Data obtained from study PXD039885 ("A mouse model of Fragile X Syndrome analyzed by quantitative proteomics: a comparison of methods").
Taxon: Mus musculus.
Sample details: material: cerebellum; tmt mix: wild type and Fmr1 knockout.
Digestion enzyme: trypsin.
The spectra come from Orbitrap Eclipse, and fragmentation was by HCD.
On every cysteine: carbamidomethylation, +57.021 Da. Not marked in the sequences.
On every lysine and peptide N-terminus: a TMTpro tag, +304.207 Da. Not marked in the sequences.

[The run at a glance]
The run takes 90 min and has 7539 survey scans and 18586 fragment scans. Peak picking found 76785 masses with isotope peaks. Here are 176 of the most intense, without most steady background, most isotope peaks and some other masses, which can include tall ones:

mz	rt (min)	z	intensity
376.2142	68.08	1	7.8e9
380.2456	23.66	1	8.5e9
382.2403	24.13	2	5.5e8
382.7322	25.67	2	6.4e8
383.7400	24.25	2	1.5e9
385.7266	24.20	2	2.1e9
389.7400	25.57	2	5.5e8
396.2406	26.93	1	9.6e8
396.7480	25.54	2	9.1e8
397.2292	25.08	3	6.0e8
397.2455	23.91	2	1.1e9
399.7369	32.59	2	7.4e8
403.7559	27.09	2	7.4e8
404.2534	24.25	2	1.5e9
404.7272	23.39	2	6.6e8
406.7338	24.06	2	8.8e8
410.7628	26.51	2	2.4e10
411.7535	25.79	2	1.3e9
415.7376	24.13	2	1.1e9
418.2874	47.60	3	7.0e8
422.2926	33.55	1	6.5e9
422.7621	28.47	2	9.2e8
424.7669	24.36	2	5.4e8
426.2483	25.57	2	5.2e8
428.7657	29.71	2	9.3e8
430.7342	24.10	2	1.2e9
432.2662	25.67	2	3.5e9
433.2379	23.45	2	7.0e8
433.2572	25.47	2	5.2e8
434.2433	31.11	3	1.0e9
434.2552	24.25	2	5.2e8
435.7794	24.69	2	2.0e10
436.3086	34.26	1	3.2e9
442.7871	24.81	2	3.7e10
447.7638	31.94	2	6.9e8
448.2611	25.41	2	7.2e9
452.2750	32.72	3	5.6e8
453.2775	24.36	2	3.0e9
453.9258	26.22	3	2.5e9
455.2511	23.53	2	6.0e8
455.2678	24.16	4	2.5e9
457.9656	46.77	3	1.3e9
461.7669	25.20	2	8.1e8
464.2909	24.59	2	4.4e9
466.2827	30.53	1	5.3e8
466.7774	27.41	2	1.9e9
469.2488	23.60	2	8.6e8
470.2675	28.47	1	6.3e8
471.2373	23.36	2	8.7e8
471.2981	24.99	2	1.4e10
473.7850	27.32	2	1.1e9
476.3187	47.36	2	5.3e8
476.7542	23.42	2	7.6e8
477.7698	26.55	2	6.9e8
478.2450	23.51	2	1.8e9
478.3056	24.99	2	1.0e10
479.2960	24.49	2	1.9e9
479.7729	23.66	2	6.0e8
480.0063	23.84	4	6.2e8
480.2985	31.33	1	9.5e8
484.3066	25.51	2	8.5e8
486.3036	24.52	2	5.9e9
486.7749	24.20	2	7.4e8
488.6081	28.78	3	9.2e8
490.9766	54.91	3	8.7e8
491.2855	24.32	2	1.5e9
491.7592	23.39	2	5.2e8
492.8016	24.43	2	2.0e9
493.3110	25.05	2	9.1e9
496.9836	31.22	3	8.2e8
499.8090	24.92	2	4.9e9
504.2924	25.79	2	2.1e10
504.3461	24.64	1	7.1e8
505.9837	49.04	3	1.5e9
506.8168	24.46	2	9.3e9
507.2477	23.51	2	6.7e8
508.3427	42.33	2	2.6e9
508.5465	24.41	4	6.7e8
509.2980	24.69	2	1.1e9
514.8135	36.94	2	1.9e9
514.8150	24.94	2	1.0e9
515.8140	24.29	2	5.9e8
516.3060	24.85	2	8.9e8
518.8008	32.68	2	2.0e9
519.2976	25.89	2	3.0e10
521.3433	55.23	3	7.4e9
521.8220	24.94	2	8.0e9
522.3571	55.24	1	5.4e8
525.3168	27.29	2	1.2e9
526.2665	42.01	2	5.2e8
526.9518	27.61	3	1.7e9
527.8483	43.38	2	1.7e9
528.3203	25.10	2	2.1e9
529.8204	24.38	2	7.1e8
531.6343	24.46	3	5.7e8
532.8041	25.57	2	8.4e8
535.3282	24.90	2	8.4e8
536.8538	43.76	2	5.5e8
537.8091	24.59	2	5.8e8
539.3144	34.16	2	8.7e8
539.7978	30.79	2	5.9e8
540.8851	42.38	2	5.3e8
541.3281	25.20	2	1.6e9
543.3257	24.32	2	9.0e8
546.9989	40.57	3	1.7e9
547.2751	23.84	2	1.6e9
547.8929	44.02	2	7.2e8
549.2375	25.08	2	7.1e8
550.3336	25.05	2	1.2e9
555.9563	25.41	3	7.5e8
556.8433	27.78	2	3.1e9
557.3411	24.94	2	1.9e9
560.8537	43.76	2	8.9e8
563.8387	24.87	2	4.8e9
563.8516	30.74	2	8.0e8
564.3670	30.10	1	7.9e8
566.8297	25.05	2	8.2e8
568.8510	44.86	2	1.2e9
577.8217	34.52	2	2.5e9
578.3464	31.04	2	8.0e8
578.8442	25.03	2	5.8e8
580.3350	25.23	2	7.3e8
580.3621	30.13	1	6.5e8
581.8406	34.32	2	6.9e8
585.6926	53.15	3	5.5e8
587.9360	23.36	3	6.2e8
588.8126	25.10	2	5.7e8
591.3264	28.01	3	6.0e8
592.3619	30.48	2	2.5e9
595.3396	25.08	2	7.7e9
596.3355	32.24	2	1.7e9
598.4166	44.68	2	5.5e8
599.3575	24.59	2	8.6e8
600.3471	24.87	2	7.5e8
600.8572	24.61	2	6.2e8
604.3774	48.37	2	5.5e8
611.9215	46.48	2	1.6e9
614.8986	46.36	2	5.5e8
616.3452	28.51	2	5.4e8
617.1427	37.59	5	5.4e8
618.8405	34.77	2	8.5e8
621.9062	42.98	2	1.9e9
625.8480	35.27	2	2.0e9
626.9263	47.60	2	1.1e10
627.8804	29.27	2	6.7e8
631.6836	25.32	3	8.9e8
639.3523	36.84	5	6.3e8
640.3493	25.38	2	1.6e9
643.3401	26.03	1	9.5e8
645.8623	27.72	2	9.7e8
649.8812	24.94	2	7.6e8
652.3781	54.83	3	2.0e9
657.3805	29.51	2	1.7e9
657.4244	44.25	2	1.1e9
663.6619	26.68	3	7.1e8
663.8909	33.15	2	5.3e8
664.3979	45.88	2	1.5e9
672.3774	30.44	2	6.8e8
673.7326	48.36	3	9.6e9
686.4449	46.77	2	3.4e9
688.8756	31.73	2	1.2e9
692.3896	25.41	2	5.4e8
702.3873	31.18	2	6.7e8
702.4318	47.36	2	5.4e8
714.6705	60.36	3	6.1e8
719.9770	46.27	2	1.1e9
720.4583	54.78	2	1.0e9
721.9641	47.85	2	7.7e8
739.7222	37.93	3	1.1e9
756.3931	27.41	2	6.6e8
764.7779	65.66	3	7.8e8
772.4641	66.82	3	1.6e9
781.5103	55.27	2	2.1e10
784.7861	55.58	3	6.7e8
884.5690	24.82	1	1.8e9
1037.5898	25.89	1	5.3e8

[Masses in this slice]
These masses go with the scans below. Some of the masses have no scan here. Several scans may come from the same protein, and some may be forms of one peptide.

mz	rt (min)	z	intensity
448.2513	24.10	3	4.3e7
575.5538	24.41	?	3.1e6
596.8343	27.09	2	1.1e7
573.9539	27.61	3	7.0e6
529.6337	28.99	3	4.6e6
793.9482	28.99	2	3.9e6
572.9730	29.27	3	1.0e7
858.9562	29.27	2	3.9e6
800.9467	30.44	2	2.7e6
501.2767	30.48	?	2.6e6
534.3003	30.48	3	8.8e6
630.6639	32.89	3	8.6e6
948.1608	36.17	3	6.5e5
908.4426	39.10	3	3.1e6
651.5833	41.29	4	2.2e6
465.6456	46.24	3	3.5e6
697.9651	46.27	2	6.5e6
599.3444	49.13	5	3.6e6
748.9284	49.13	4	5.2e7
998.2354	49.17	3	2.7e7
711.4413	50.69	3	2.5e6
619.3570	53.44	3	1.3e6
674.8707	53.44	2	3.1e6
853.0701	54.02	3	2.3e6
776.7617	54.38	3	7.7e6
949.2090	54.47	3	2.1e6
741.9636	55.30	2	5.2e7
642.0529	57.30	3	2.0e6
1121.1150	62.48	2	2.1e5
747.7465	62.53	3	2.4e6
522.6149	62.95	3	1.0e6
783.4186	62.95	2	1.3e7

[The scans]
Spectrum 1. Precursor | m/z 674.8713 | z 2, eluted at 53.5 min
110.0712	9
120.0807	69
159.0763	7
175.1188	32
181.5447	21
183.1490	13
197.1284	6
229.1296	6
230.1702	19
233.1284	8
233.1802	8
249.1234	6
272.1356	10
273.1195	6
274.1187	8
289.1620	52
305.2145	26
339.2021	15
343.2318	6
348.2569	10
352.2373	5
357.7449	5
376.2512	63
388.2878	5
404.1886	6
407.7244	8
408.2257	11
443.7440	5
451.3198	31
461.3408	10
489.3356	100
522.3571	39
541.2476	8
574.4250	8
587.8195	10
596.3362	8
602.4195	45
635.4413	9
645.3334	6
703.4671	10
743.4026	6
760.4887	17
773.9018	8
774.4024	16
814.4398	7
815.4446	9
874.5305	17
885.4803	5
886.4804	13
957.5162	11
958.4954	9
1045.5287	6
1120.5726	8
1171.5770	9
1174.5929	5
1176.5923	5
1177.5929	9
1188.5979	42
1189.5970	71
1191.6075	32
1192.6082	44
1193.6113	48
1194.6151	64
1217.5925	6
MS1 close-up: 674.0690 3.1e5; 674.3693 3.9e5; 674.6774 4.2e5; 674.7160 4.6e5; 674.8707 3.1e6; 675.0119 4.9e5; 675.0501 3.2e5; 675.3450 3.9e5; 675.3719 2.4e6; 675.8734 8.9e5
Candidate: SGFFAAAFAR, probability 90%
From: Tubulin-specific chaperone C (Tbcc, Q8VCN9)
Fragment ions: F immonium (120.0807); y1 (175.1188); tag ion (305.2145); b3 (596.3362); b5 (814.4398); b4 (743.4026); y2-NH3 (229.1296); b6 (885.4803)

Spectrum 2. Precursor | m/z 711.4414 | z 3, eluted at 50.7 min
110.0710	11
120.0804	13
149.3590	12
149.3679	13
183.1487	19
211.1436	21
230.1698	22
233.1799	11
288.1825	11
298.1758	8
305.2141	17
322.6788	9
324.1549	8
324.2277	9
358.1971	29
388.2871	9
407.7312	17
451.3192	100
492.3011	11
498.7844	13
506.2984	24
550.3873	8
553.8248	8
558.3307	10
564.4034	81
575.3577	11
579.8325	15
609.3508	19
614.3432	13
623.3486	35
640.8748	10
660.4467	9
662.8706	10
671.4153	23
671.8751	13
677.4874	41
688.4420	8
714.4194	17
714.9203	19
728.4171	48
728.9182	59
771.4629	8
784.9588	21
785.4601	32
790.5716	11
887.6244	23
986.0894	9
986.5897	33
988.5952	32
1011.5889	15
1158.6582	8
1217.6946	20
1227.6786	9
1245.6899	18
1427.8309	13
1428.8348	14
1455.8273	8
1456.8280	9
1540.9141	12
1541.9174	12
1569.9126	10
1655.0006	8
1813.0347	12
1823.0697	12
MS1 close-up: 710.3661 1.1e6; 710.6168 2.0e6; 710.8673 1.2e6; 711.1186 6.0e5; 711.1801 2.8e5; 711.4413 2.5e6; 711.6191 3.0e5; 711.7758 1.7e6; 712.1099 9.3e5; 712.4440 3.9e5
Candidate: NRLPPEFSPLIIK, probability 99%
From: Constitutive coactivator of PPAR-gamma-like protein 1 (FAM120A, Q6A0A9)
Fragment ions: y1 (451.3192); y2 (564.4034); b10 2+ isotope (728.9182); b10 2+ (728.4171); y3 (677.4874); b8 2+ (623.3486); b11 2+ isotope (785.4601); b6 2+ (506.2984); y5 (887.6244); b3-NH3 (671.4153); internal LP (211.1436); b11 2+ (784.9588); a8 (1217.6946); internal LP-CO (183.1487); y10-NH3 2+ isotope (714.9203); b8 (1245.6899); tag ion (305.2141); y10-NH3 2+ (714.4194); b6 (1011.5889); b7 2+ (579.8325); a10 isotope (1428.8348); a10 (1427.8309); b9 2+ (671.8751); b8-H2O 2+ (614.3432); F immonium (120.0804); y4 (790.5716); b2 2+ (288.1825); b2 (575.3577); b9-H2O 2+ (662.8706); b2-NH3 (558.3307); b8-H2O (1227.6786); b10 isotope (1456.8280); internal PLI (324.2277); a3 (660.4467); b10 (1455.8273); internal PPE (324.1549); b3 (688.4420); internal SPL (298.1758); b7 (1158.6582)

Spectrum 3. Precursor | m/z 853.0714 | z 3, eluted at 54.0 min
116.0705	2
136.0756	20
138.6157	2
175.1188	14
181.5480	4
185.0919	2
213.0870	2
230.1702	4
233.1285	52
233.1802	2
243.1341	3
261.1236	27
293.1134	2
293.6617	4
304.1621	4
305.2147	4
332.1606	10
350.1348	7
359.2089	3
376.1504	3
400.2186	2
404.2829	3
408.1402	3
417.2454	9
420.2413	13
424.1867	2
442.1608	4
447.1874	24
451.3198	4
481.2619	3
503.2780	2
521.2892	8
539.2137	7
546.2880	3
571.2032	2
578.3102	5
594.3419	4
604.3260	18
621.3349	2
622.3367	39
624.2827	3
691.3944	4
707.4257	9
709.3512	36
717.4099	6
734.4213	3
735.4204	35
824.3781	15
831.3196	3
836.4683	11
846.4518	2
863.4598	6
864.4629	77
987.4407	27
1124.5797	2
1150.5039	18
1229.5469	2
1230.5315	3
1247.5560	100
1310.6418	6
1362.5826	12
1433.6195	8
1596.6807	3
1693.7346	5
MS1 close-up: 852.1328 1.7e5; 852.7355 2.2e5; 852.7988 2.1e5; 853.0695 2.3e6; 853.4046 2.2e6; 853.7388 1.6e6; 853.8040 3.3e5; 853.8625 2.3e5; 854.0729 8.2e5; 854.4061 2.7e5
Candidate: DTTLEPYADPYYDYEIER, probability 99%
From: Zinc finger CCCH domain-containing protein 18 (Zc3h18, Q0P678)
Fragment ions: y9 (1247.5560); b5 (864.4629); internal PY-CO (233.1285); b3 (622.3367); y5 (709.3512); b4 (735.4204); internal PY (261.1236); y7 (987.4407); internal PYAD (447.1874); Y immonium (136.0756); b3-H2O (604.3260); y8 (1150.5039); y6 (824.3781); y1 (175.1188); b1 (420.2413); y10 (1362.5826); a5 (836.4683); internal PYA (332.1606); a4 (707.4257); y3 (417.2454); b2 (521.2892); y11 (1433.6195); internal DPYY (539.2137); internal YAD (350.1348); b4-H2O (717.4099); b9 (1310.6418); y13 (1693.7346); tag ion (305.2147); a3 (594.3419); internal YYD (442.1608); y2 (304.1621); internal LE (243.1341); internal PYYDYE (831.3196); internal DPY (376.1504); y4 (546.2880); y12 (1596.6807); y9 2+ (624.2827); y9-NH3 (1230.5315); internal DYE (408.1402); internal DP (213.0870); b7 (1124.5797); internal YDYE (571.2032); internal PYY (424.1867); b5-H2O (846.4518); internal YE (293.1134); y9-H2O (1229.5469); internal DP-CO (185.0919); y3-NH3 (400.2186); b2-H2O (503.2780)

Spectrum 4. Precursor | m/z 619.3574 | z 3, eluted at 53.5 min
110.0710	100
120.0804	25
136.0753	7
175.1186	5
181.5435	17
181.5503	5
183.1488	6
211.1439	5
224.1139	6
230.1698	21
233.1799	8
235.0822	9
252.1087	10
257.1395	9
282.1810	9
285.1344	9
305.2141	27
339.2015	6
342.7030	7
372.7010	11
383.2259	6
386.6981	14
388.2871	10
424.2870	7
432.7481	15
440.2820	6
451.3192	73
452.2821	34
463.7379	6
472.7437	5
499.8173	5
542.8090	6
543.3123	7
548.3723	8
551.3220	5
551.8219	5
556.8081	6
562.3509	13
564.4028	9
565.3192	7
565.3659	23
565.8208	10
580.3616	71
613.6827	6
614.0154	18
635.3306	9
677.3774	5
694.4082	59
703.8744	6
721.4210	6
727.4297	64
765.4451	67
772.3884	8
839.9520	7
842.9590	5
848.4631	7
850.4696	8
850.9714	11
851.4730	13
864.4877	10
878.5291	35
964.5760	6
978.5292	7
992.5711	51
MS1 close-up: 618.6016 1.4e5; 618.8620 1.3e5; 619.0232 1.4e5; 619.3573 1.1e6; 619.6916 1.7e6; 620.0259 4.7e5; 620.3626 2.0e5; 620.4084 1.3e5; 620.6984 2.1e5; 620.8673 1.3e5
Candidate: FLEALNHFEK, probability 99%
From: E3 ubiquitin-protein ligase TTC3 (Ttc3, O88196)
Fragment ions: H immonium (110.0710); y1 (451.3192); y2 (580.3616); b4 (765.4451); y3 (727.4297); b3 (694.4082); b6 (992.5711); b5 (878.5291); b1 (452.2821); tag ion (305.2141); F immonium (120.0804); b2 (565.3659); y4 2+ (432.7481); y2-H2O (562.3509); y4 (864.4877); b7 2+ isotope (565.8208); internal NH (252.1087); internal HF (285.1344); internal HF-CO (257.1395); b7 2+ (565.3192); y5 (978.5292); a1 (424.2870); a6 (964.5760); internal NH-CO (224.1139); b7-NH3 2+ (556.8081); p-NH3 3+ (613.6827)

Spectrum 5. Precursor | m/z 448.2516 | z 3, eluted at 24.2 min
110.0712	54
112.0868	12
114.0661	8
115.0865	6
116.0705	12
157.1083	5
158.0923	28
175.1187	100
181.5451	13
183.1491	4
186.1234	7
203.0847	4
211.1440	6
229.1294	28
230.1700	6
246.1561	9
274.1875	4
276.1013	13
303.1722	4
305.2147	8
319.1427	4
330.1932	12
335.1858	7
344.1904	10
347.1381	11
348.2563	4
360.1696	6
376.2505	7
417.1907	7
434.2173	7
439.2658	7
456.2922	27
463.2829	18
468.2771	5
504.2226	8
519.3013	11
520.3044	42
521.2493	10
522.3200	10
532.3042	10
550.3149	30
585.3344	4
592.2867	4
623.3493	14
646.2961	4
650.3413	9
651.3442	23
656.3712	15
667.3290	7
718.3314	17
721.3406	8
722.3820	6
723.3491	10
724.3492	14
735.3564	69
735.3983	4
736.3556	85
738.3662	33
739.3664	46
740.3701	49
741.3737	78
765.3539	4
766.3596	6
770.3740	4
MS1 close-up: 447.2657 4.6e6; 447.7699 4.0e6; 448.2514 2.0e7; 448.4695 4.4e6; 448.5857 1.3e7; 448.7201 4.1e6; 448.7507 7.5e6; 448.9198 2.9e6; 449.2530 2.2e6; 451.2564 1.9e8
Candidate: TGSHAEPLAR, probability 99%
From: Constitutive coactivator of PPAR-gamma-like protein 1 (FAM120A, Q6A0A9)
Fragment ions: y1 (175.1187); H immonium (110.0712); b3 (550.3149); y1-NH3 (158.0923); y2-NH3 (229.1294); y4 (456.2922); b2 (463.2829); y6 (656.3712); R-NH3 immonium (112.0868); b3-H2O (532.3042); b4 2+ (344.1904); a3 (522.3200); y2 (246.1561); tag ion (305.2147); y4-NH3 (439.2658); b4-H2O 2+ (335.1858); y1-H2O (157.1083); y5 (585.3344)

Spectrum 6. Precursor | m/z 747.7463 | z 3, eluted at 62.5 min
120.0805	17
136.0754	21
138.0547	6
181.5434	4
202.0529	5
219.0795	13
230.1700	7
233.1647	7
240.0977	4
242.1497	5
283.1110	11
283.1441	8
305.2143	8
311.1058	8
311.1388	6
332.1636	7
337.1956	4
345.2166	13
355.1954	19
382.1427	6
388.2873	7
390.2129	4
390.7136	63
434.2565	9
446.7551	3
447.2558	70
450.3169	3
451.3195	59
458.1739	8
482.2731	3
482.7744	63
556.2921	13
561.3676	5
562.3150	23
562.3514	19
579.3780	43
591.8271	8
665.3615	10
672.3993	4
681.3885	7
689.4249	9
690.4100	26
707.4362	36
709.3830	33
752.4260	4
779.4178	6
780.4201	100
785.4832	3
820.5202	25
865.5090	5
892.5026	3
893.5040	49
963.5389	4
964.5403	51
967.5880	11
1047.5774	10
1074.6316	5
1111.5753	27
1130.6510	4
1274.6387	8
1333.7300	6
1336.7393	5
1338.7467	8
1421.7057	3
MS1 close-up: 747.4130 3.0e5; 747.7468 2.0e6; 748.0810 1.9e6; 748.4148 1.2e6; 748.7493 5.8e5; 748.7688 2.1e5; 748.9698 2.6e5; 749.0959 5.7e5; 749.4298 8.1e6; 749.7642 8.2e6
Candidate: EQFALAM[+15.9949]YFIQQK, probability 99%
From: Epidermal growth factor receptor substrate 15-like 1 (Eps15l1, Q60902)
Fragment ions: b4 (780.4201); y1 (451.3195); b6 (964.5403); b5 (893.5040); y2 (579.3780); y3 (707.4362); b3 (709.3830); b7 (1111.5753); y3-NH3 (690.4100); y4 (820.5202); b2 (562.3150); Y immonium (136.0754); y2-NH3 (562.3514); F immonium (120.0805); internal AM[+15.9949] (219.0795); internal M[+15.9949]Y-CO (283.1110); y5 (967.5880); b7-CH4SO (1047.5774); b1 (434.2565); y3-H2O (689.4249); internal M[+15.9949]Y (311.1058); internal M[+15.9949]YF (458.1739); internal YF-CO (283.1441); tag ion (305.2143); b8 (1274.6387); internal LAM[+15.9949] (332.1636); a3 (681.3885); internal YF (311.1388); internal AM[+15.9949]Y (382.1427); y2-H2O (561.3676); a5 (865.5090); internal IQ (242.1497); y6 (1130.6510); a4 (752.4260); b9 (1421.7057)

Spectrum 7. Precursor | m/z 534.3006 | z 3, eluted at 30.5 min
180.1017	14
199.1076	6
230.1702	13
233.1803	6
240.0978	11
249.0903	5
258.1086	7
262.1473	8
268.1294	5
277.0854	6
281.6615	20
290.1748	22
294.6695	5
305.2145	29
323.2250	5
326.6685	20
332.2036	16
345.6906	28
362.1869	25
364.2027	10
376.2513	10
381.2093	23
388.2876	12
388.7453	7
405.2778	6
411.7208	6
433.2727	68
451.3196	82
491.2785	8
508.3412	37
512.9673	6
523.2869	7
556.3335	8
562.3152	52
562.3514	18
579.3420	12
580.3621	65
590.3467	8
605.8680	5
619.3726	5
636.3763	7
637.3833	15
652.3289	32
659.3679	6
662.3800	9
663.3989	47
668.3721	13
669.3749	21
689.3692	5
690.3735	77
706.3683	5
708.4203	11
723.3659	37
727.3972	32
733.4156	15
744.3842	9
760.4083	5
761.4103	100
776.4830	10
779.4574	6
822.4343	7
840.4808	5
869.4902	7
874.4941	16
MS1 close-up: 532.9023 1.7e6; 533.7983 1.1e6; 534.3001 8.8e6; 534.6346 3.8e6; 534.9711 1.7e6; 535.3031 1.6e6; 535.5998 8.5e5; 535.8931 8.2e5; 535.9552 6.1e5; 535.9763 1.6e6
Candidate: QEQALM[+15.9949]EK, probability 99%
From: Formin-like protein 2 (Fmnl2, A2APV2)
Fragment ions: b4 (761.4103); y1 (451.3196); b3 (690.3735); b1 (433.2727); y2 (580.3621); b2 (562.3152); y3-CH4SO (663.3989); y3 (727.3972); tag ion (305.2145); y2-H2O (562.3514); y3-CH4SO 2+ (332.2036); b5 (874.4941); a4 (733.4156); internal EQ-H2O (240.0978); y4-CH4SO (776.4830); y3 2+ (364.2027); a3 (662.3800); b4-NH3 (744.3842); internal EQ (258.1086); p-CH4SO 3+ (512.9673); internal M[+15.9949]E (277.0854); a1 (405.2778); y4 (840.4808); internal M[+15.9949]E-CO (249.0903)

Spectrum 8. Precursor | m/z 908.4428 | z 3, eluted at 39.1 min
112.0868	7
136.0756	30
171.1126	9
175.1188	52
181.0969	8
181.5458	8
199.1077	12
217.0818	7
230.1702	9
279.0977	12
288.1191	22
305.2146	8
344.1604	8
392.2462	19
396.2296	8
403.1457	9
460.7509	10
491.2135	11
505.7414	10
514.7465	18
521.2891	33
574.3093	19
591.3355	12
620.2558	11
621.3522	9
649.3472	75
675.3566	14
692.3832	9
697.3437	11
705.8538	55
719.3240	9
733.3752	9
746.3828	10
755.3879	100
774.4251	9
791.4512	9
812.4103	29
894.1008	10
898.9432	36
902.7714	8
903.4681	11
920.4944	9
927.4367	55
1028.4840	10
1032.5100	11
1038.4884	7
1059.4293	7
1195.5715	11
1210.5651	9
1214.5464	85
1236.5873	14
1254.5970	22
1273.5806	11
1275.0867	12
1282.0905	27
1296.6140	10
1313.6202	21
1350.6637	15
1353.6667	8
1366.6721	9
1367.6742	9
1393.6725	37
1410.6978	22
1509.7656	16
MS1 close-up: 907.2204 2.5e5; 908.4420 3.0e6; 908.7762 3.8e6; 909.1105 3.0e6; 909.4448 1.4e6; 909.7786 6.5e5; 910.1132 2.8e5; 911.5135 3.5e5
Candidate: SEQYDTADVPTYEEVTPYRR, probability 99%
From: MAGUK p55 subfamily member 7 (Mpp7, Q8BVD5)
Fragment ions: y12 2+ (755.3879); b8 (1214.5464); b3 (649.3472); y11 2+ (705.8538); b5 (927.4367); y1 (175.1188); y11-NH3 (1393.6725); y15 2+ (898.9432); b2 (521.2891); Y immonium (136.0756); b4 (812.4103); internal DTA (288.1191); b9 (1313.6202); b1 (392.2462); y4-NH3 (574.3093); y12 (1509.7656); y5-NH3 (675.3566); y4 (591.3355); internal PT (199.1077); internal YD (279.0977); y11-NH3 2+ (697.3437); internal PTYE (491.2135); internal PTYEE (620.2558); y8-NH3 (1032.5100); y7-NH3 (903.4681); y9-NH3 (1195.5715); y7 2+ (460.7509); b6 (1028.4840); y12-H2O 2+ (746.3828); y6 (791.4512); y6-NH3 (774.4251); y5 (692.3832); internal PTYEEV (719.3240); internal DTAD (403.1457); internal PT-CO (171.1126); y7 (920.4944); a3 (621.3522); y6 2+ (396.2296); tag ion (305.2146); p-NH3 3+ (902.7714); internal PT-H2O (181.0969); R-NH3 immonium (112.0868); internal DT (217.0818)

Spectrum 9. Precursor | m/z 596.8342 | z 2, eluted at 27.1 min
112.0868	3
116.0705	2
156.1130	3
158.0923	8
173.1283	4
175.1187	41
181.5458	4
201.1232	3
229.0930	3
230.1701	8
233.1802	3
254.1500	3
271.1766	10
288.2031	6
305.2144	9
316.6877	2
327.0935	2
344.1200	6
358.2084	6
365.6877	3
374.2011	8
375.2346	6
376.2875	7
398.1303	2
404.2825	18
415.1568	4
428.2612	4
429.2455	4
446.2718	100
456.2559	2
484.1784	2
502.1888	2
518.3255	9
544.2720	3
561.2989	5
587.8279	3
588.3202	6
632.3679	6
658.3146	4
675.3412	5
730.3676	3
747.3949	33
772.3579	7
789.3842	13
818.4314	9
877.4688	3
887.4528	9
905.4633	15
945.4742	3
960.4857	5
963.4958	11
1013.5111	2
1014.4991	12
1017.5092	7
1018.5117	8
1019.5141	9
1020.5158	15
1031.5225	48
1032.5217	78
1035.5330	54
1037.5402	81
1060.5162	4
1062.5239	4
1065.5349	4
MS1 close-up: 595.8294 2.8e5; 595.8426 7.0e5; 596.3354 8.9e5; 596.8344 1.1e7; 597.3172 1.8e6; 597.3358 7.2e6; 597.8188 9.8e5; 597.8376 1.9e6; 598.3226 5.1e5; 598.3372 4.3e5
Candidate: VNNDASLR, probability 99%
From: Girdin (Ccdc88a, Q5SNZ0)
Fragment ions: y4 (446.2718); y1 (175.1187); b4 (747.3949); b1 (404.2825); b6 (905.4633); y7 (789.3842); y2-NH3 (271.1766); b5 (818.4314); b6-H2O (887.4528); tag ion (305.2144); b2 (518.3255); y1-NH3 (158.0923); y7-NH3 (772.3579); a1 (376.2875); y2 (288.2031); p-NH3 2+ (588.3202); internal NND (344.1200); y3-NH3 (358.2084); b3 (632.3679); y3 (375.2346); y6 (675.3412); y5 (561.2989); internal SL-CO (173.1283); y6-NH3 (658.3146); internal NNDA (415.1568); y4-NH3 (429.2455); y4-H2O (428.2612); y5-NH3 (544.2720); internal NN (229.0930); p-H2O 2+ (587.8279); b4-NH3 (730.3676); internal SL (201.1232); R-NH3 immonium (112.0868); a6 (877.4688)

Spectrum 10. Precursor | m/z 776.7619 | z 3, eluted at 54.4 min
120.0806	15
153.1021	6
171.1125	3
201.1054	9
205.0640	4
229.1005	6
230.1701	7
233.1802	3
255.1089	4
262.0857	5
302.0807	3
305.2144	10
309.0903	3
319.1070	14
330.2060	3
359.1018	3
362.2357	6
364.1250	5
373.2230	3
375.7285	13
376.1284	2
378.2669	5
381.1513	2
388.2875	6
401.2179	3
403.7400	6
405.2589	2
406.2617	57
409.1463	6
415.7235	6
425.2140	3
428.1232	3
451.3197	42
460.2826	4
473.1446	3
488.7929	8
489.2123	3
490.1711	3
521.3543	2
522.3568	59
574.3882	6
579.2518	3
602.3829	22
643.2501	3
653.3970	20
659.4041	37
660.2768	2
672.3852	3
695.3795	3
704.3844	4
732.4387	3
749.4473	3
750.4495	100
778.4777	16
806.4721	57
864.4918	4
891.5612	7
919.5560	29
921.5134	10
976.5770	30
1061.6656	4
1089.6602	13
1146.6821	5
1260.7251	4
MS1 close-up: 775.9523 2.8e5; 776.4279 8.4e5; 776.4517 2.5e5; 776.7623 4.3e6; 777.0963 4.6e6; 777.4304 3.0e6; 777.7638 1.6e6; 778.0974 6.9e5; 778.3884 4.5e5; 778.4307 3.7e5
Candidate: TPVGFIGLGNM[+15.9949]GNPMAK, probability 99%
From: 3-hydroxyisobutyrate dehydrogenase, mitochondrial (Hibadh, Q99L13)
Fragment ions: y4 (750.4495); y2 (522.3568); b1 (406.2617); b5 (806.4721); y1 (451.3197); b4 (659.4041); b7 (976.5770); b6 (919.5560); b3 (602.3829); y3 (653.3970); a5 (778.4777); F immonium (120.0806); internal GNM[+15.9949] (319.1070); b8 (1089.6602); y4 2+ (375.7285); y6 (921.5134); tag ion (305.2144); internal PM-CO (201.1054); a6 (891.5612); internal PM (229.1005); a3 (574.3882); a1 (378.2669); internal NM[+15.9949] (262.0857); b9 (1146.6821); y5 (864.4918); a8 (1061.6656); internal M[+15.9949]G (205.0640); b10 (1260.7251); internal PVGF (401.2179); internal IG (171.1125); y4-H2O (732.4387); internal GNM[+15.9949]G (376.1284)

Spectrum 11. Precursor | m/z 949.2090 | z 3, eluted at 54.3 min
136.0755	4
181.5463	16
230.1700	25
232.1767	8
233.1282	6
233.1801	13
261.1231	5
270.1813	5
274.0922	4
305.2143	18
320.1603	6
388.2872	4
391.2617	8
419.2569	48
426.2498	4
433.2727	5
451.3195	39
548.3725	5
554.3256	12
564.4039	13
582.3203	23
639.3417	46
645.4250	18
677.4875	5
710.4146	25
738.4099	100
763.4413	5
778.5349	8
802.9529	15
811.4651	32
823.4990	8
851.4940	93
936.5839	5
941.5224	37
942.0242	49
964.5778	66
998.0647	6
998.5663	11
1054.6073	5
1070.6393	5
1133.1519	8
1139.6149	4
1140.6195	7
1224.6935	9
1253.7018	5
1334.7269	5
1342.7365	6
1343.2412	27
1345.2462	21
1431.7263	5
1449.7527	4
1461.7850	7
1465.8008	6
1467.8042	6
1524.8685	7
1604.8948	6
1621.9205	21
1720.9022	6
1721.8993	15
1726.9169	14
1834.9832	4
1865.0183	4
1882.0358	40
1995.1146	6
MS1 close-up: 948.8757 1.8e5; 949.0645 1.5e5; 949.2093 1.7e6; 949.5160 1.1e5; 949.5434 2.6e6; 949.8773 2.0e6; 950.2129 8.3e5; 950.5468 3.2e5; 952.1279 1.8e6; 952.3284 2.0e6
Candidate: NYGVIIPYPPSNRYETLLK, probability 99%
From: Cytoplasmic FMR1-interacting protein 2 (Cyfip2, Q5SQX6)
Fragment ions: b4 (738.4099); b5 (851.4940); b6 (964.5778); y13 2+ isotope (942.0242); b1 (419.2569); b3 (639.3417); y13 (1882.0358); y1 (451.3195); y13 2+ (941.5224); y11 2+ (811.4651); a4 (710.4146); b2 (582.3203); y11 (1621.9205); tag ion (305.2143); y11-NH3 2+ (802.9529); y2 (564.4039); a2 (554.3256); y14 2+ isotope (998.5663); b8 (1224.6935); a1 (391.2617); y4 (778.5349); a5 (823.4990); y10 (1524.8685); internal PY-CO (233.1282); internal YGV (320.1603); y14 2+ (998.0647); y14 (1995.1146); y11-NH3 (1604.8948); y15 2+ (1054.6073); internal GVI (270.1813); y3 (677.4875); a6 (936.5839); internal PY (261.1231); y6 (1070.6393); y13-NH3 (1865.0183); Y immonium (136.0755)

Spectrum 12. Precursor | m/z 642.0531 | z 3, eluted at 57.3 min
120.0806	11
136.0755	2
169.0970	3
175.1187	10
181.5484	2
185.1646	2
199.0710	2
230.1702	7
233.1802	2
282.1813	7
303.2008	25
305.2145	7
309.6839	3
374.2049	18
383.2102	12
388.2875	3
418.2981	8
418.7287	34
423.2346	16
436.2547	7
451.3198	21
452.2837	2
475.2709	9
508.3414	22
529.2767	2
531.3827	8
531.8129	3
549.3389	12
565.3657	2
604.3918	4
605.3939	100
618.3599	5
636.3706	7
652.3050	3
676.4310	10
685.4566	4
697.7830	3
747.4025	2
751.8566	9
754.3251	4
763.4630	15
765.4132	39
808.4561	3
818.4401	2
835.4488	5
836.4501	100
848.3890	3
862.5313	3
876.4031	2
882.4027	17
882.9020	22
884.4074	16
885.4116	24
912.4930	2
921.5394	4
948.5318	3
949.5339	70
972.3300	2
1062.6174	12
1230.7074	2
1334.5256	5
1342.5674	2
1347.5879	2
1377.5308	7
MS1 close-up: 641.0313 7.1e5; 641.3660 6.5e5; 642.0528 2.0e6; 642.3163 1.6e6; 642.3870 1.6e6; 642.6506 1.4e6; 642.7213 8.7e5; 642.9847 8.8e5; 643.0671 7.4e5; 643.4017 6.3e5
Candidate: MLSEALLVSAPGK, probability 99%
From: Mevalonate kinase (Mvk, Q9R008)
Fragment ions: b5 (836.4501); y3 (605.3939); b6 (949.5339); b4 (765.4132); y3 2+ (303.2008); y2 (508.3414); y1 (451.3198); y5 (763.4630); b7 (1062.6174); b2 (549.3389); y4 (676.4310); b3 (636.3706); b1 (436.2547); tag ion (305.2145); b3-H2O (618.3599); a6 (921.5394); internal AP (169.0970); y6 (862.5313); a5 (808.4561); b9-H2O (1230.7074); b4-H2O (747.4025); b5-H2O (818.4401)

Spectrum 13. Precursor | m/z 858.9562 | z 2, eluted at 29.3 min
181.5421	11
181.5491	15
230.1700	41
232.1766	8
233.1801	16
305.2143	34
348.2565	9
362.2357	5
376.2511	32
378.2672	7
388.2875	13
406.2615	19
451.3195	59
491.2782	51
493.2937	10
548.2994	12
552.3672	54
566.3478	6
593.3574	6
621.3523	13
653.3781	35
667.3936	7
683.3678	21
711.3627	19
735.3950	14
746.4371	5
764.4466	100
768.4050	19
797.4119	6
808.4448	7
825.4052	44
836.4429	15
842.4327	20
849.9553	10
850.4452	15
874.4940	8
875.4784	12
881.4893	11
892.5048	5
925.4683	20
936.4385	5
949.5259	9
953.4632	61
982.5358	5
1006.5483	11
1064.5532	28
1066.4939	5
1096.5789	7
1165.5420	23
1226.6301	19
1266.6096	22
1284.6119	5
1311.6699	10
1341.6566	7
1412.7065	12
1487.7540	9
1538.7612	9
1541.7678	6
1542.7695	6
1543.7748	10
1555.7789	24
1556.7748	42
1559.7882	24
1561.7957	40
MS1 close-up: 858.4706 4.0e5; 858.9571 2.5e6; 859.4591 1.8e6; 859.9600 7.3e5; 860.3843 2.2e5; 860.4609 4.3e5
Candidate: ADGYNQPDTK, probability 99%
From: Heterogeneous nuclear ribonucleoprotein Q (Syncrip, Q7TMK9)
Fragment ions: y4 (764.4466); b6 (953.4632); y1 (451.3195); y2 (552.3672); b2 (491.2782); b5 (825.4052); tag ion (305.2143); b1 (376.2511); b8 (1165.5420); a4 (683.3678); a6 (925.4683); b4 (711.3627); y8 (1226.6301); p-NH3 2+ (850.4452); y5-NH3 (875.4784); b3 (548.2994); y6 (1006.5483); p-H2O 2+ (849.9553); a1 (348.2565); y5-H2O (874.4940); y3 (667.3936); y9 (1341.6566); a5 (797.4119); y5 (892.5048); b6-NH3 (936.4385); y4-H2O (746.4371)

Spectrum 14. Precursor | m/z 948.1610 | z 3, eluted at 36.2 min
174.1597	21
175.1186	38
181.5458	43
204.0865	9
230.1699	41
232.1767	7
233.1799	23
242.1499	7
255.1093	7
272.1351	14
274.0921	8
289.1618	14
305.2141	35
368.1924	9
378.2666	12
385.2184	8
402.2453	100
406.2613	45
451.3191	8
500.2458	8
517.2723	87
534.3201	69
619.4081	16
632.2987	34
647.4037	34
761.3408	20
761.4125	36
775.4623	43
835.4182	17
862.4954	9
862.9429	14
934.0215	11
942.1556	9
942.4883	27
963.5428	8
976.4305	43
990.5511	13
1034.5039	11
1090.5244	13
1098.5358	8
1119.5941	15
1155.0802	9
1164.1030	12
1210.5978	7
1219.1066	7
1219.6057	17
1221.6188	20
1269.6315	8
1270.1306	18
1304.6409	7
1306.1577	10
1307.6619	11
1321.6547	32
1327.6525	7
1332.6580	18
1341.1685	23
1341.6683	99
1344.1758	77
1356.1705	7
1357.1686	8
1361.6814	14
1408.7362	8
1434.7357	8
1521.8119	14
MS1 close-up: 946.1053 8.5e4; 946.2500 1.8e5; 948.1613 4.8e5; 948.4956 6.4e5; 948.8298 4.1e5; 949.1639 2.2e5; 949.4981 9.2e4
Candidate: TQIQSQESDLKSQEDDLNR, probability 99%
From: Epidermal growth factor receptor substrate 15-like 1 (Eps15l1, Q60902)
Fragment ions: y3 (402.2453); y4 (517.2723); b2 (534.3201); b1 (406.2613); b4 (775.4623); y8 (976.4305); y1 (175.1186); y10 2+ (761.4125); tag ion (305.2141); y5 (632.2987); b3 (647.4037); b9 (1321.6547); p-NH3 3+ (942.4883); y6 (761.3408); y18 2+ isotope (1219.6057); a3 (619.4081); b7 (1119.5941); y2-NH3 (272.1351); y10 (1521.8119); y2 (289.1618); b6 (990.5511); a1 (378.2666); y15 2+ (1034.5039); b11 2+ (934.0215); p-H2O 3+ (942.1556); y17 2+ (1155.0802); b5 (862.4954); y3-NH3 (385.2184); y16 2+ (1098.5358); y4-NH3 (500.2458); y9 (1408.7362); b10 (1434.7357); internal QI (242.1499); y18 2+ (1219.1066); y18-NH3 2+ (1210.5978)

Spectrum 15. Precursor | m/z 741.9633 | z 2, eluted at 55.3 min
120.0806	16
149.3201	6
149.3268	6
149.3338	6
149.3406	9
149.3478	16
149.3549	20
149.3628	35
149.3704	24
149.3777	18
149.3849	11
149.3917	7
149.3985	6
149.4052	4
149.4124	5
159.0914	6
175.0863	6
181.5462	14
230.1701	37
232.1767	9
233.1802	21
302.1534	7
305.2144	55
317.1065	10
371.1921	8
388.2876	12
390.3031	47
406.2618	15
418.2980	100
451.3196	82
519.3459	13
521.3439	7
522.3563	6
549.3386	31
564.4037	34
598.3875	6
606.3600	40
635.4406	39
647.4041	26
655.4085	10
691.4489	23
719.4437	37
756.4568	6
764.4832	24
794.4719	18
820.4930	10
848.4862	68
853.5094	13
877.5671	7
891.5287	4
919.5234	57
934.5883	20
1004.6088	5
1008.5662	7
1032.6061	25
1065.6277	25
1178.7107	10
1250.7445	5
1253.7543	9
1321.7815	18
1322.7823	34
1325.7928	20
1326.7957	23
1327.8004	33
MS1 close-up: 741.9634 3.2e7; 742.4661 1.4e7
Candidate: LMGLEALK, probability 99%
From: T-complex protein 1 subunit epsilon (Cct5, P80316)
Fragment ions: b1 (418.2980); y1 (451.3196); b5 (848.4862); b6 (919.5234); tag ion (305.2144); a1 (390.3031); b3 (606.3600); y3 (635.4406); b4 (719.4437); y2 (564.4037); b2 (549.3386); b7 (1032.6061); y7 (1065.6277); y4 (764.4832); a4 (691.4489); y6 (934.5883); a5 (820.4930); internal GLEA (371.1921); y5 (877.5671); internal MGL (302.1534); a2 (521.3439); a7 (1004.6088); a6 (891.5287)

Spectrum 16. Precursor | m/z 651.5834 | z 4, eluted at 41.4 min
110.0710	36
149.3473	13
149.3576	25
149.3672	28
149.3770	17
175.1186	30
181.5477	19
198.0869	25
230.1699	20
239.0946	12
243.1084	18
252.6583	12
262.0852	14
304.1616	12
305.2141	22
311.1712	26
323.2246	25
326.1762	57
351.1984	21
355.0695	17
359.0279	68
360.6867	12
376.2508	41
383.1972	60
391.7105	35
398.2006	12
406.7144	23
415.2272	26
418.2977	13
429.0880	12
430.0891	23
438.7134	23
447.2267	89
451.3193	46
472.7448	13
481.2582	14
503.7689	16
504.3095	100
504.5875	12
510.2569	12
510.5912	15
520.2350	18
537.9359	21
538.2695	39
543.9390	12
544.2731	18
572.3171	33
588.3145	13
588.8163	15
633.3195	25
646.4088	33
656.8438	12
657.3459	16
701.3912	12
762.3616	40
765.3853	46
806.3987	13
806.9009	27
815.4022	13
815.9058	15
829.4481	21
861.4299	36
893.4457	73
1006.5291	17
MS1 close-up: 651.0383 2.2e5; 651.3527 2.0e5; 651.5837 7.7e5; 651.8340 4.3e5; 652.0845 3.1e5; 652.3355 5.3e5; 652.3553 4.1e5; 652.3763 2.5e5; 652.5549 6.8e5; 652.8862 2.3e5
Candidate: LIDERDEHSETIVELSEER, probability 99%
From: Girdin (Ccdc88a, Q5SNZ0)
Fragment ions: y6 (762.3616); H immonium (110.0710); y7 (861.4299); b3 (646.4088); y1 (175.1186); y5 (633.3195); tag ion (305.2141); y4 (520.2350); b11 3+ isotope (544.2731); b8 2+ isotope (657.3459); b7 2+ isotope (588.8163); b10 3+ isotope (510.5912); b11 2+ isotope (815.9058); b7 2+ (588.3145); b1 (418.2977); b11-H2O 2+ (806.3987); b11 2+ (815.4022); y2 (304.1616); b11 3+ (543.9390); b10 3+ (510.2569); b8 2+ (656.8438)

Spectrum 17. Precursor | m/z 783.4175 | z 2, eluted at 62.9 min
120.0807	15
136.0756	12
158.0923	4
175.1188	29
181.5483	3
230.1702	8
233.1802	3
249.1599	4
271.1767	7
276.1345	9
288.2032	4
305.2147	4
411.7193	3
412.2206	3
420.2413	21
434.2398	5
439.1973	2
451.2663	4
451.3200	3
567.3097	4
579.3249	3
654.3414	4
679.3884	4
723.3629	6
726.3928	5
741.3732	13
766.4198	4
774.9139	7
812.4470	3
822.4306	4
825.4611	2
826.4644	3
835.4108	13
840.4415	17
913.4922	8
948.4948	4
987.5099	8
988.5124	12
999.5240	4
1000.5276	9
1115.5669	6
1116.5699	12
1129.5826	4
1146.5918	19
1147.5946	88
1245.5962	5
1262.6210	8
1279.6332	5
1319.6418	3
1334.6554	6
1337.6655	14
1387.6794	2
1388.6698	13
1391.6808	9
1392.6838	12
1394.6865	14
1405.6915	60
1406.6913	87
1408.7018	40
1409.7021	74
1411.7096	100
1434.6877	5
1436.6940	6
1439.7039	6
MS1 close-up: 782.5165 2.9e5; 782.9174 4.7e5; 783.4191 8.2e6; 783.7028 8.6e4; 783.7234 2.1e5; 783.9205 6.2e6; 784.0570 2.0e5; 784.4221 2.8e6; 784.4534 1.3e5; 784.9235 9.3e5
Candidate: DFSSVFQYLR, probability 99%
From: 3-hydroxyisobutyrate dehydrogenase, mitochondrial (Hibadh, Q99L13)
Fragment ions: y1 (175.1188); b1 (420.2413); y9 (1146.5918); b5 (840.4415); F immonium (120.0807); b4 (741.3732); Y immonium (136.0756); b6 (987.5099); y2-NH3 (271.1767); b4-H2O (723.3629); b7 (1115.5669); y3-NH3 (434.2398); y5 (726.3928); y3 (451.2663); tag ion (305.2147); b3 (654.3414); y8 (999.5240); y1-NH3 (158.0923); y2 (288.2032); b5-H2O (822.4306); b2 (567.3097); y4 (579.3249); a5 (812.4470); y6 (825.4611); internal FQY (439.1973)

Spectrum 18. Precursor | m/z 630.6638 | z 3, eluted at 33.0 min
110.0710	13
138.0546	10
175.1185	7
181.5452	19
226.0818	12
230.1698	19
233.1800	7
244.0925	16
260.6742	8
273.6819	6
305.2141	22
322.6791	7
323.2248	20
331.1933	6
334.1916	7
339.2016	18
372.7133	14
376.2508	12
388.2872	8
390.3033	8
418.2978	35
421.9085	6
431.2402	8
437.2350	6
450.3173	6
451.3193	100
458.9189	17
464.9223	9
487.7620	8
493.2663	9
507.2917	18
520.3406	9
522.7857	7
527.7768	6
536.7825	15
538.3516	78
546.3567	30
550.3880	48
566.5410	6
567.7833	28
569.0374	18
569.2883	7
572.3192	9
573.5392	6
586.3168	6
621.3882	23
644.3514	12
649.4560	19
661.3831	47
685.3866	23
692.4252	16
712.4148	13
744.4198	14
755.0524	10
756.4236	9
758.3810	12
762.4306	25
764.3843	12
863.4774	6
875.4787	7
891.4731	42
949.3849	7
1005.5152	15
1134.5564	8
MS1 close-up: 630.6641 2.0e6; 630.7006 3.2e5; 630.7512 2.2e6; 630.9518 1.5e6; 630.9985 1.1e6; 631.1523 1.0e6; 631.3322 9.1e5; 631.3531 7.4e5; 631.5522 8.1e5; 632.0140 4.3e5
Candidate: LQDTENEAM[+15.9949]SK, probability 99%
From: Formin-like protein 2 (Fmnl2, A2APV2)
Fragment ions: y1 (451.3193); y2 (538.3516); b3 (661.3831); b5 (891.4731); b1 (418.2978); b2 (546.3567); b4 (762.4306); y3-CH4SO (621.3882); y3 (685.3866); tag ion (305.2141); internal QD (244.0925); y4-CH4SO (692.4252); b6 (1005.5152); b4-H2O (744.4198); b3-NH3 (644.3514); y2-H2O (520.3406); y4 (756.4236); b7 (1134.5564); a1 (390.3033); y2-H2O 2+ (260.6742); y3-H2O 2+ (334.1916); a5 (863.4774)

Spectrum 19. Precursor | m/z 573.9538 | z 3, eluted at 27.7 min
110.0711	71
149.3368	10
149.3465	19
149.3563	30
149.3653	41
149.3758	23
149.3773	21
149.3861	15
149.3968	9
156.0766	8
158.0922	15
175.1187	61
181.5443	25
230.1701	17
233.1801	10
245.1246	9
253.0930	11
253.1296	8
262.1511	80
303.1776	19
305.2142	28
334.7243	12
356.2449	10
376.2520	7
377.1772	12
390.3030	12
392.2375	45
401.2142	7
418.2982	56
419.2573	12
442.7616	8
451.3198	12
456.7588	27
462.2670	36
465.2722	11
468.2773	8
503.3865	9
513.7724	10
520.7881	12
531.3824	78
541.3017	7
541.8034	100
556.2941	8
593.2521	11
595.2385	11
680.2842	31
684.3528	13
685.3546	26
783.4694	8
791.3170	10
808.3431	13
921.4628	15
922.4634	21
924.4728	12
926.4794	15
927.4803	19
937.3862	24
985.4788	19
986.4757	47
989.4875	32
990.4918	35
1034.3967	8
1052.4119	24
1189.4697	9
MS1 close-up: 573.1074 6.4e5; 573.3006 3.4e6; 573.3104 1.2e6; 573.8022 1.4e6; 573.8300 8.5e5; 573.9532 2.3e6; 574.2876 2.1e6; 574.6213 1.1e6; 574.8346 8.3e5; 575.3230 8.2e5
Candidate: LLHDEQSTDDSR, probability 99%
From: Girdin (Ccdc88a, Q5SNZ0)
Fragment ions: y2 (262.1511); b2 (531.3824); H immonium (110.0711); y1 (175.1187); b1 (418.2982); b4 2+ (392.2375); y6 (680.2842); tag ion (305.2142); b5 2+ (456.7588); y9 (1052.4119); y8 (937.3862); y1-NH3 (158.0922); y7 (808.3431); a1 (390.3030); b3 2+ (334.7243); y3 (377.1772); b6 2+ (520.7881); y10 2+ (595.2385); internal HD (253.0930); y5 (593.2521); y7-NH3 (791.3170); y2-NH3 (245.1246); a2 (503.3865); y10 (1189.4697); b4 (783.4694); y9-H2O (1034.3967)

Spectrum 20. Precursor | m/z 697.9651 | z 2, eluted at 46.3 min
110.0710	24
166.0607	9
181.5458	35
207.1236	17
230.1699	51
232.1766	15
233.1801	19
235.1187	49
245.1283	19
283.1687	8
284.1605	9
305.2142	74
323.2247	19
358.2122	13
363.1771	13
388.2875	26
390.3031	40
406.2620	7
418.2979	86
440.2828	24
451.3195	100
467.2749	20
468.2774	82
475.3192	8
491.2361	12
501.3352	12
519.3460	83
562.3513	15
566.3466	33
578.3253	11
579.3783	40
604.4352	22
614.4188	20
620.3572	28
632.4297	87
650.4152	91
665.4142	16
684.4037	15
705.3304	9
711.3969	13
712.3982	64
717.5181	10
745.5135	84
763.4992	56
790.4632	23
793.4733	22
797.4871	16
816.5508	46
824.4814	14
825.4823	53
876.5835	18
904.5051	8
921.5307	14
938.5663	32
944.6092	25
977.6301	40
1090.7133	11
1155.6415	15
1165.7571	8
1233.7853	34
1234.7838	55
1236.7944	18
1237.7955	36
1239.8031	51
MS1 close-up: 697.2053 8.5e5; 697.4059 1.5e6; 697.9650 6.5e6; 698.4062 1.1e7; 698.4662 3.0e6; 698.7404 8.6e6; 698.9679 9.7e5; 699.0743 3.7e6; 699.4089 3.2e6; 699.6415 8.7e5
Candidate: LTIIAQK, probability 99%
From: Stalled ribosome sensor GCN1 (Gcn1, E9PVA8)
Fragment ions: y1 (451.3195); y3 (650.4152); b3 (632.4297); b1 (418.2979); b4 (745.5135); b2 (519.3460); tag ion (305.2142); y4 (763.4992); b5 (816.5508); y2 (579.3783); y6 (977.6301); a1 (390.3031); b6 (944.6092); a3 (604.4352); b3-H2O (614.4188); y5 (876.5835); y2-NH3 (562.3513); b2-H2O (501.3352); a4 (717.5181)

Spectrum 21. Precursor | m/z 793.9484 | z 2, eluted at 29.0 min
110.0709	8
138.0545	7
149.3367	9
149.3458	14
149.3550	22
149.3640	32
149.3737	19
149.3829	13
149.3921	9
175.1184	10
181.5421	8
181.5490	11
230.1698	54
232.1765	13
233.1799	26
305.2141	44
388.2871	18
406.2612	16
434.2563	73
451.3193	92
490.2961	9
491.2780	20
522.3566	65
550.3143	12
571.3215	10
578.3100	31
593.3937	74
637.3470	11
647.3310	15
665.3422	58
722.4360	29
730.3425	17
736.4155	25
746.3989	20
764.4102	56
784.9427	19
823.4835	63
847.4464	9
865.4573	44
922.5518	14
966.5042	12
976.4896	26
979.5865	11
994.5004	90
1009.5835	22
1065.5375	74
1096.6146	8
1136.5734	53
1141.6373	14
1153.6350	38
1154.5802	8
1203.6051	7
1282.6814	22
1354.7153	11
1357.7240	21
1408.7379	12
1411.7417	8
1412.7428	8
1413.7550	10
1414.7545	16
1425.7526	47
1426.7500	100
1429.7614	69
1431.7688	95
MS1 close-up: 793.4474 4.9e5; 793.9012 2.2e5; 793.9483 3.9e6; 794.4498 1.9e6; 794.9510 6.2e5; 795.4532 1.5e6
Candidate: EGSSVTEAAK, probability 99%
From: Band 4.1-like protein 3 (Epb41l3, Q9WV92)
Fragment ions: y1 (451.3193); b7 (994.5004); b8 (1065.5375); y3 (593.3937); b1 (434.2563); y2 (522.3566); y5 (823.4835); b4 (665.3422); b5 (764.4102); b9 (1136.5734); tag ion (305.2141); b6 (865.4573); y9 (1153.6350); b3 (578.3100); y4 (722.4360); b7-H2O (976.4896); a5 (736.4155); y7 (1009.5835); b2 (491.2780); b5-H2O (746.3989); p-H2O 2+ (784.9427); a1 (406.2612); b4-H2O (647.3310); y6 (922.5518); a3 (550.3143); a7 (966.5042); a4 (637.3470); b6-H2O (847.4464); y8 (1096.6146)

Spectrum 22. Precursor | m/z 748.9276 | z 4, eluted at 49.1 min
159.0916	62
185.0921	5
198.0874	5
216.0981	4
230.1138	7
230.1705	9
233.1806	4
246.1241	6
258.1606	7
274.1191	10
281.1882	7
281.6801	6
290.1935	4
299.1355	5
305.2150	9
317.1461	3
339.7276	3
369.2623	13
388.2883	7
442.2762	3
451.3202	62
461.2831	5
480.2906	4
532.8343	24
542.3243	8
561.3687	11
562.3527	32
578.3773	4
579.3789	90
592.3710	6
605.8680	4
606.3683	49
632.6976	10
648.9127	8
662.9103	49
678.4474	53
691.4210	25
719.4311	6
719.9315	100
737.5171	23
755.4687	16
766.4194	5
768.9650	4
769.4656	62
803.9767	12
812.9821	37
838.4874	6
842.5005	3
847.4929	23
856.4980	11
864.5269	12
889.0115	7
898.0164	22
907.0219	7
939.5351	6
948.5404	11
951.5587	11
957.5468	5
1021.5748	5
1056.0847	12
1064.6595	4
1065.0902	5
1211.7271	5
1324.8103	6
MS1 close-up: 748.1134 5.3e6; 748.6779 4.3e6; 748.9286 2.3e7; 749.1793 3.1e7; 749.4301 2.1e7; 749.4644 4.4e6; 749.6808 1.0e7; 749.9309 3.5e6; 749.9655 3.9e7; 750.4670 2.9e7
Candidate: KPTEFIGGVSSTTQSWVQK, probability 99%
From: Band 4.1-like protein 3 (Epb41l3, Q9WV92)
Fragment ions: b8 2+ (719.9315); y2 (579.3789); W immonium (159.0916); b9 2+ (769.4656); y1 (451.3202); y3 (678.4474); b5 2+ (606.3683); b6 2+ (662.9103); b10 2+ (812.9821); y2-NH3 (562.3527); b7 2+ (691.4210); b4 2+ (532.8343); y4-NH3 (847.4929); b1 (737.5171); b12-H2O 2+ (898.0164); b1 2+ (369.2623); b15-H2O 2+ (1056.0847); y4 (864.5269); b10-H2O 2+ (803.9767); y5 (951.5587); b11 2+ (856.4980); y2-H2O (561.3687); b13-H2O 2+ (948.5404); internal SW (274.1191); tag ion (305.2150); b12 2+ (907.0219); internal TQ (230.1138); y2-NH3 2+ (281.6801); internal SW-CO (246.1241); b6 (1324.8103); b13 2+ (957.5468); internal QS-H2O (198.0874); internal TQS-H2O (299.1355); b14 2+ (1021.5748); b5 (1211.7271); b15 2+ (1065.0902); b4 (1064.6595); y2 2+ (290.1935); internal QS (216.0981); y3 2+ (339.7276); internal TQS (317.1461)

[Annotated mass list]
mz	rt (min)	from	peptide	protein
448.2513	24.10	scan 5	TGSHAEPLAR	FAM120A
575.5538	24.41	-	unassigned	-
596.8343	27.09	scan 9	VNNDASLR	Ccdc88a
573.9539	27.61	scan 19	LLHDEQSTDDSR	Ccdc88a
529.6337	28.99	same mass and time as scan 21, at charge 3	EGSSVTEAAK	Epb41l3
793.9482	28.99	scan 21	EGSSVTEAAK	Epb41l3
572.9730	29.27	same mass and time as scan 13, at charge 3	ADGYNQPDTK	Syncrip
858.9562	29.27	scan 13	ADGYNQPDTK	Syncrip
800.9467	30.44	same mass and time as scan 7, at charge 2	QEQALM[+15.9949]EK	Fmnl2
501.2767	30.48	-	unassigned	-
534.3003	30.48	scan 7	QEQALM[+15.9949]EK	Fmnl2
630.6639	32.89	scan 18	LQDTENEAM[+15.9949]SK	Fmnl2
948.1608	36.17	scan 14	TQIQSQESDLKSQEDDLNR	Eps15l1
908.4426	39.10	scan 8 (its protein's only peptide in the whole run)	SEQYDTADVPTYEEVTPYRR	Mpp7 (rests on one peptide)
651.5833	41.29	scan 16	LIDERDEHSETIVELSEER	Ccdc88a
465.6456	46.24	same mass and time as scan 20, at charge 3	LTIIAQK	Gcn1
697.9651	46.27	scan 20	LTIIAQK	Gcn1
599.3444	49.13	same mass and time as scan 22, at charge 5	KPTEFIGGVSSTTQSWVQK	Epb41l3
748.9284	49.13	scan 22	KPTEFIGGVSSTTQSWVQK	Epb41l3
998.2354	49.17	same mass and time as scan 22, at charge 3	KPTEFIGGVSSTTQSWVQK	Epb41l3
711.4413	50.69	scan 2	NRLPPEFSPLIIK	FAM120A
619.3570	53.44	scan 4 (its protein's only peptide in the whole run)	FLEALNHFEK	Ttc3 (rests on one peptide)
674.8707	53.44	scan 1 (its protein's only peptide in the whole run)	SGFFAAAFAR	Tbcc (rests on one peptide)
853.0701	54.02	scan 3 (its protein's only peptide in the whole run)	DTTLEPYADPYYDYEIER	Zc3h18 (rests on one peptide)
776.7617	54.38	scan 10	TPVGFIGLGNM[+15.9949]GNPMAK	Hibadh
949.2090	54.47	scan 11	NYGVIIPYPPSNRYETLLK	Cyfip2
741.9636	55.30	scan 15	LMGLEALK	Cct5
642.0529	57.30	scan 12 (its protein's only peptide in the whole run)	MLSEALLVSAPGK	Mvk (rests on one peptide)
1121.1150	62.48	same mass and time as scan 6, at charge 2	EQFALAM[+15.9949]YFIQQK	Eps15l1
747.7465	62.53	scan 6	EQFALAM[+15.9949]YFIQQK	Eps15l1
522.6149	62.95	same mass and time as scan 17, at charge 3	DFSSVFQYLR	Hibadh
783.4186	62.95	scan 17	DFSSVFQYLR	Hibadh

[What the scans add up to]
- Scans 2 and 5: 2 peptides of Constitutive coactivator of PPAR-gamma-like protein 1 (FAM120A, Q6A0A9). These scans cover residues 483-492 and 629-641 of its 1112 residues.
- Scans 6 and 14: 2 peptides of Epidermal growth factor receptor substrate 15-like 1 (Eps15l1, Q60902). These scans cover residues 329-341 and 480-498 of its 907 residues.
- Scans 7 and 18: 2 peptides of Formin-like protein 2 (Fmnl2, A2APV2). These scans cover residues 409-419 and 993-1000 of its 1086 residues.
- Scans 9, 16 and 19: 3 peptides of Girdin (Ccdc88a, Q5SNZ0). These scans cover residues 68-75, 200-218 and 942-953 of its 1873 residues.
- Scans 10 and 17: 2 peptides of 3-hydroxyisobutyrate dehydrogenase, mitochondrial (Hibadh, Q99L13). These scans cover residues 39-55 and 321-330 of its 335 residues.
- Scans 21 and 22: 2 peptides of Band 4.1-like protein 3 (Epb41l3, Q9WV92). These scans cover residues 646-664 and 737-746 of its 929 residues.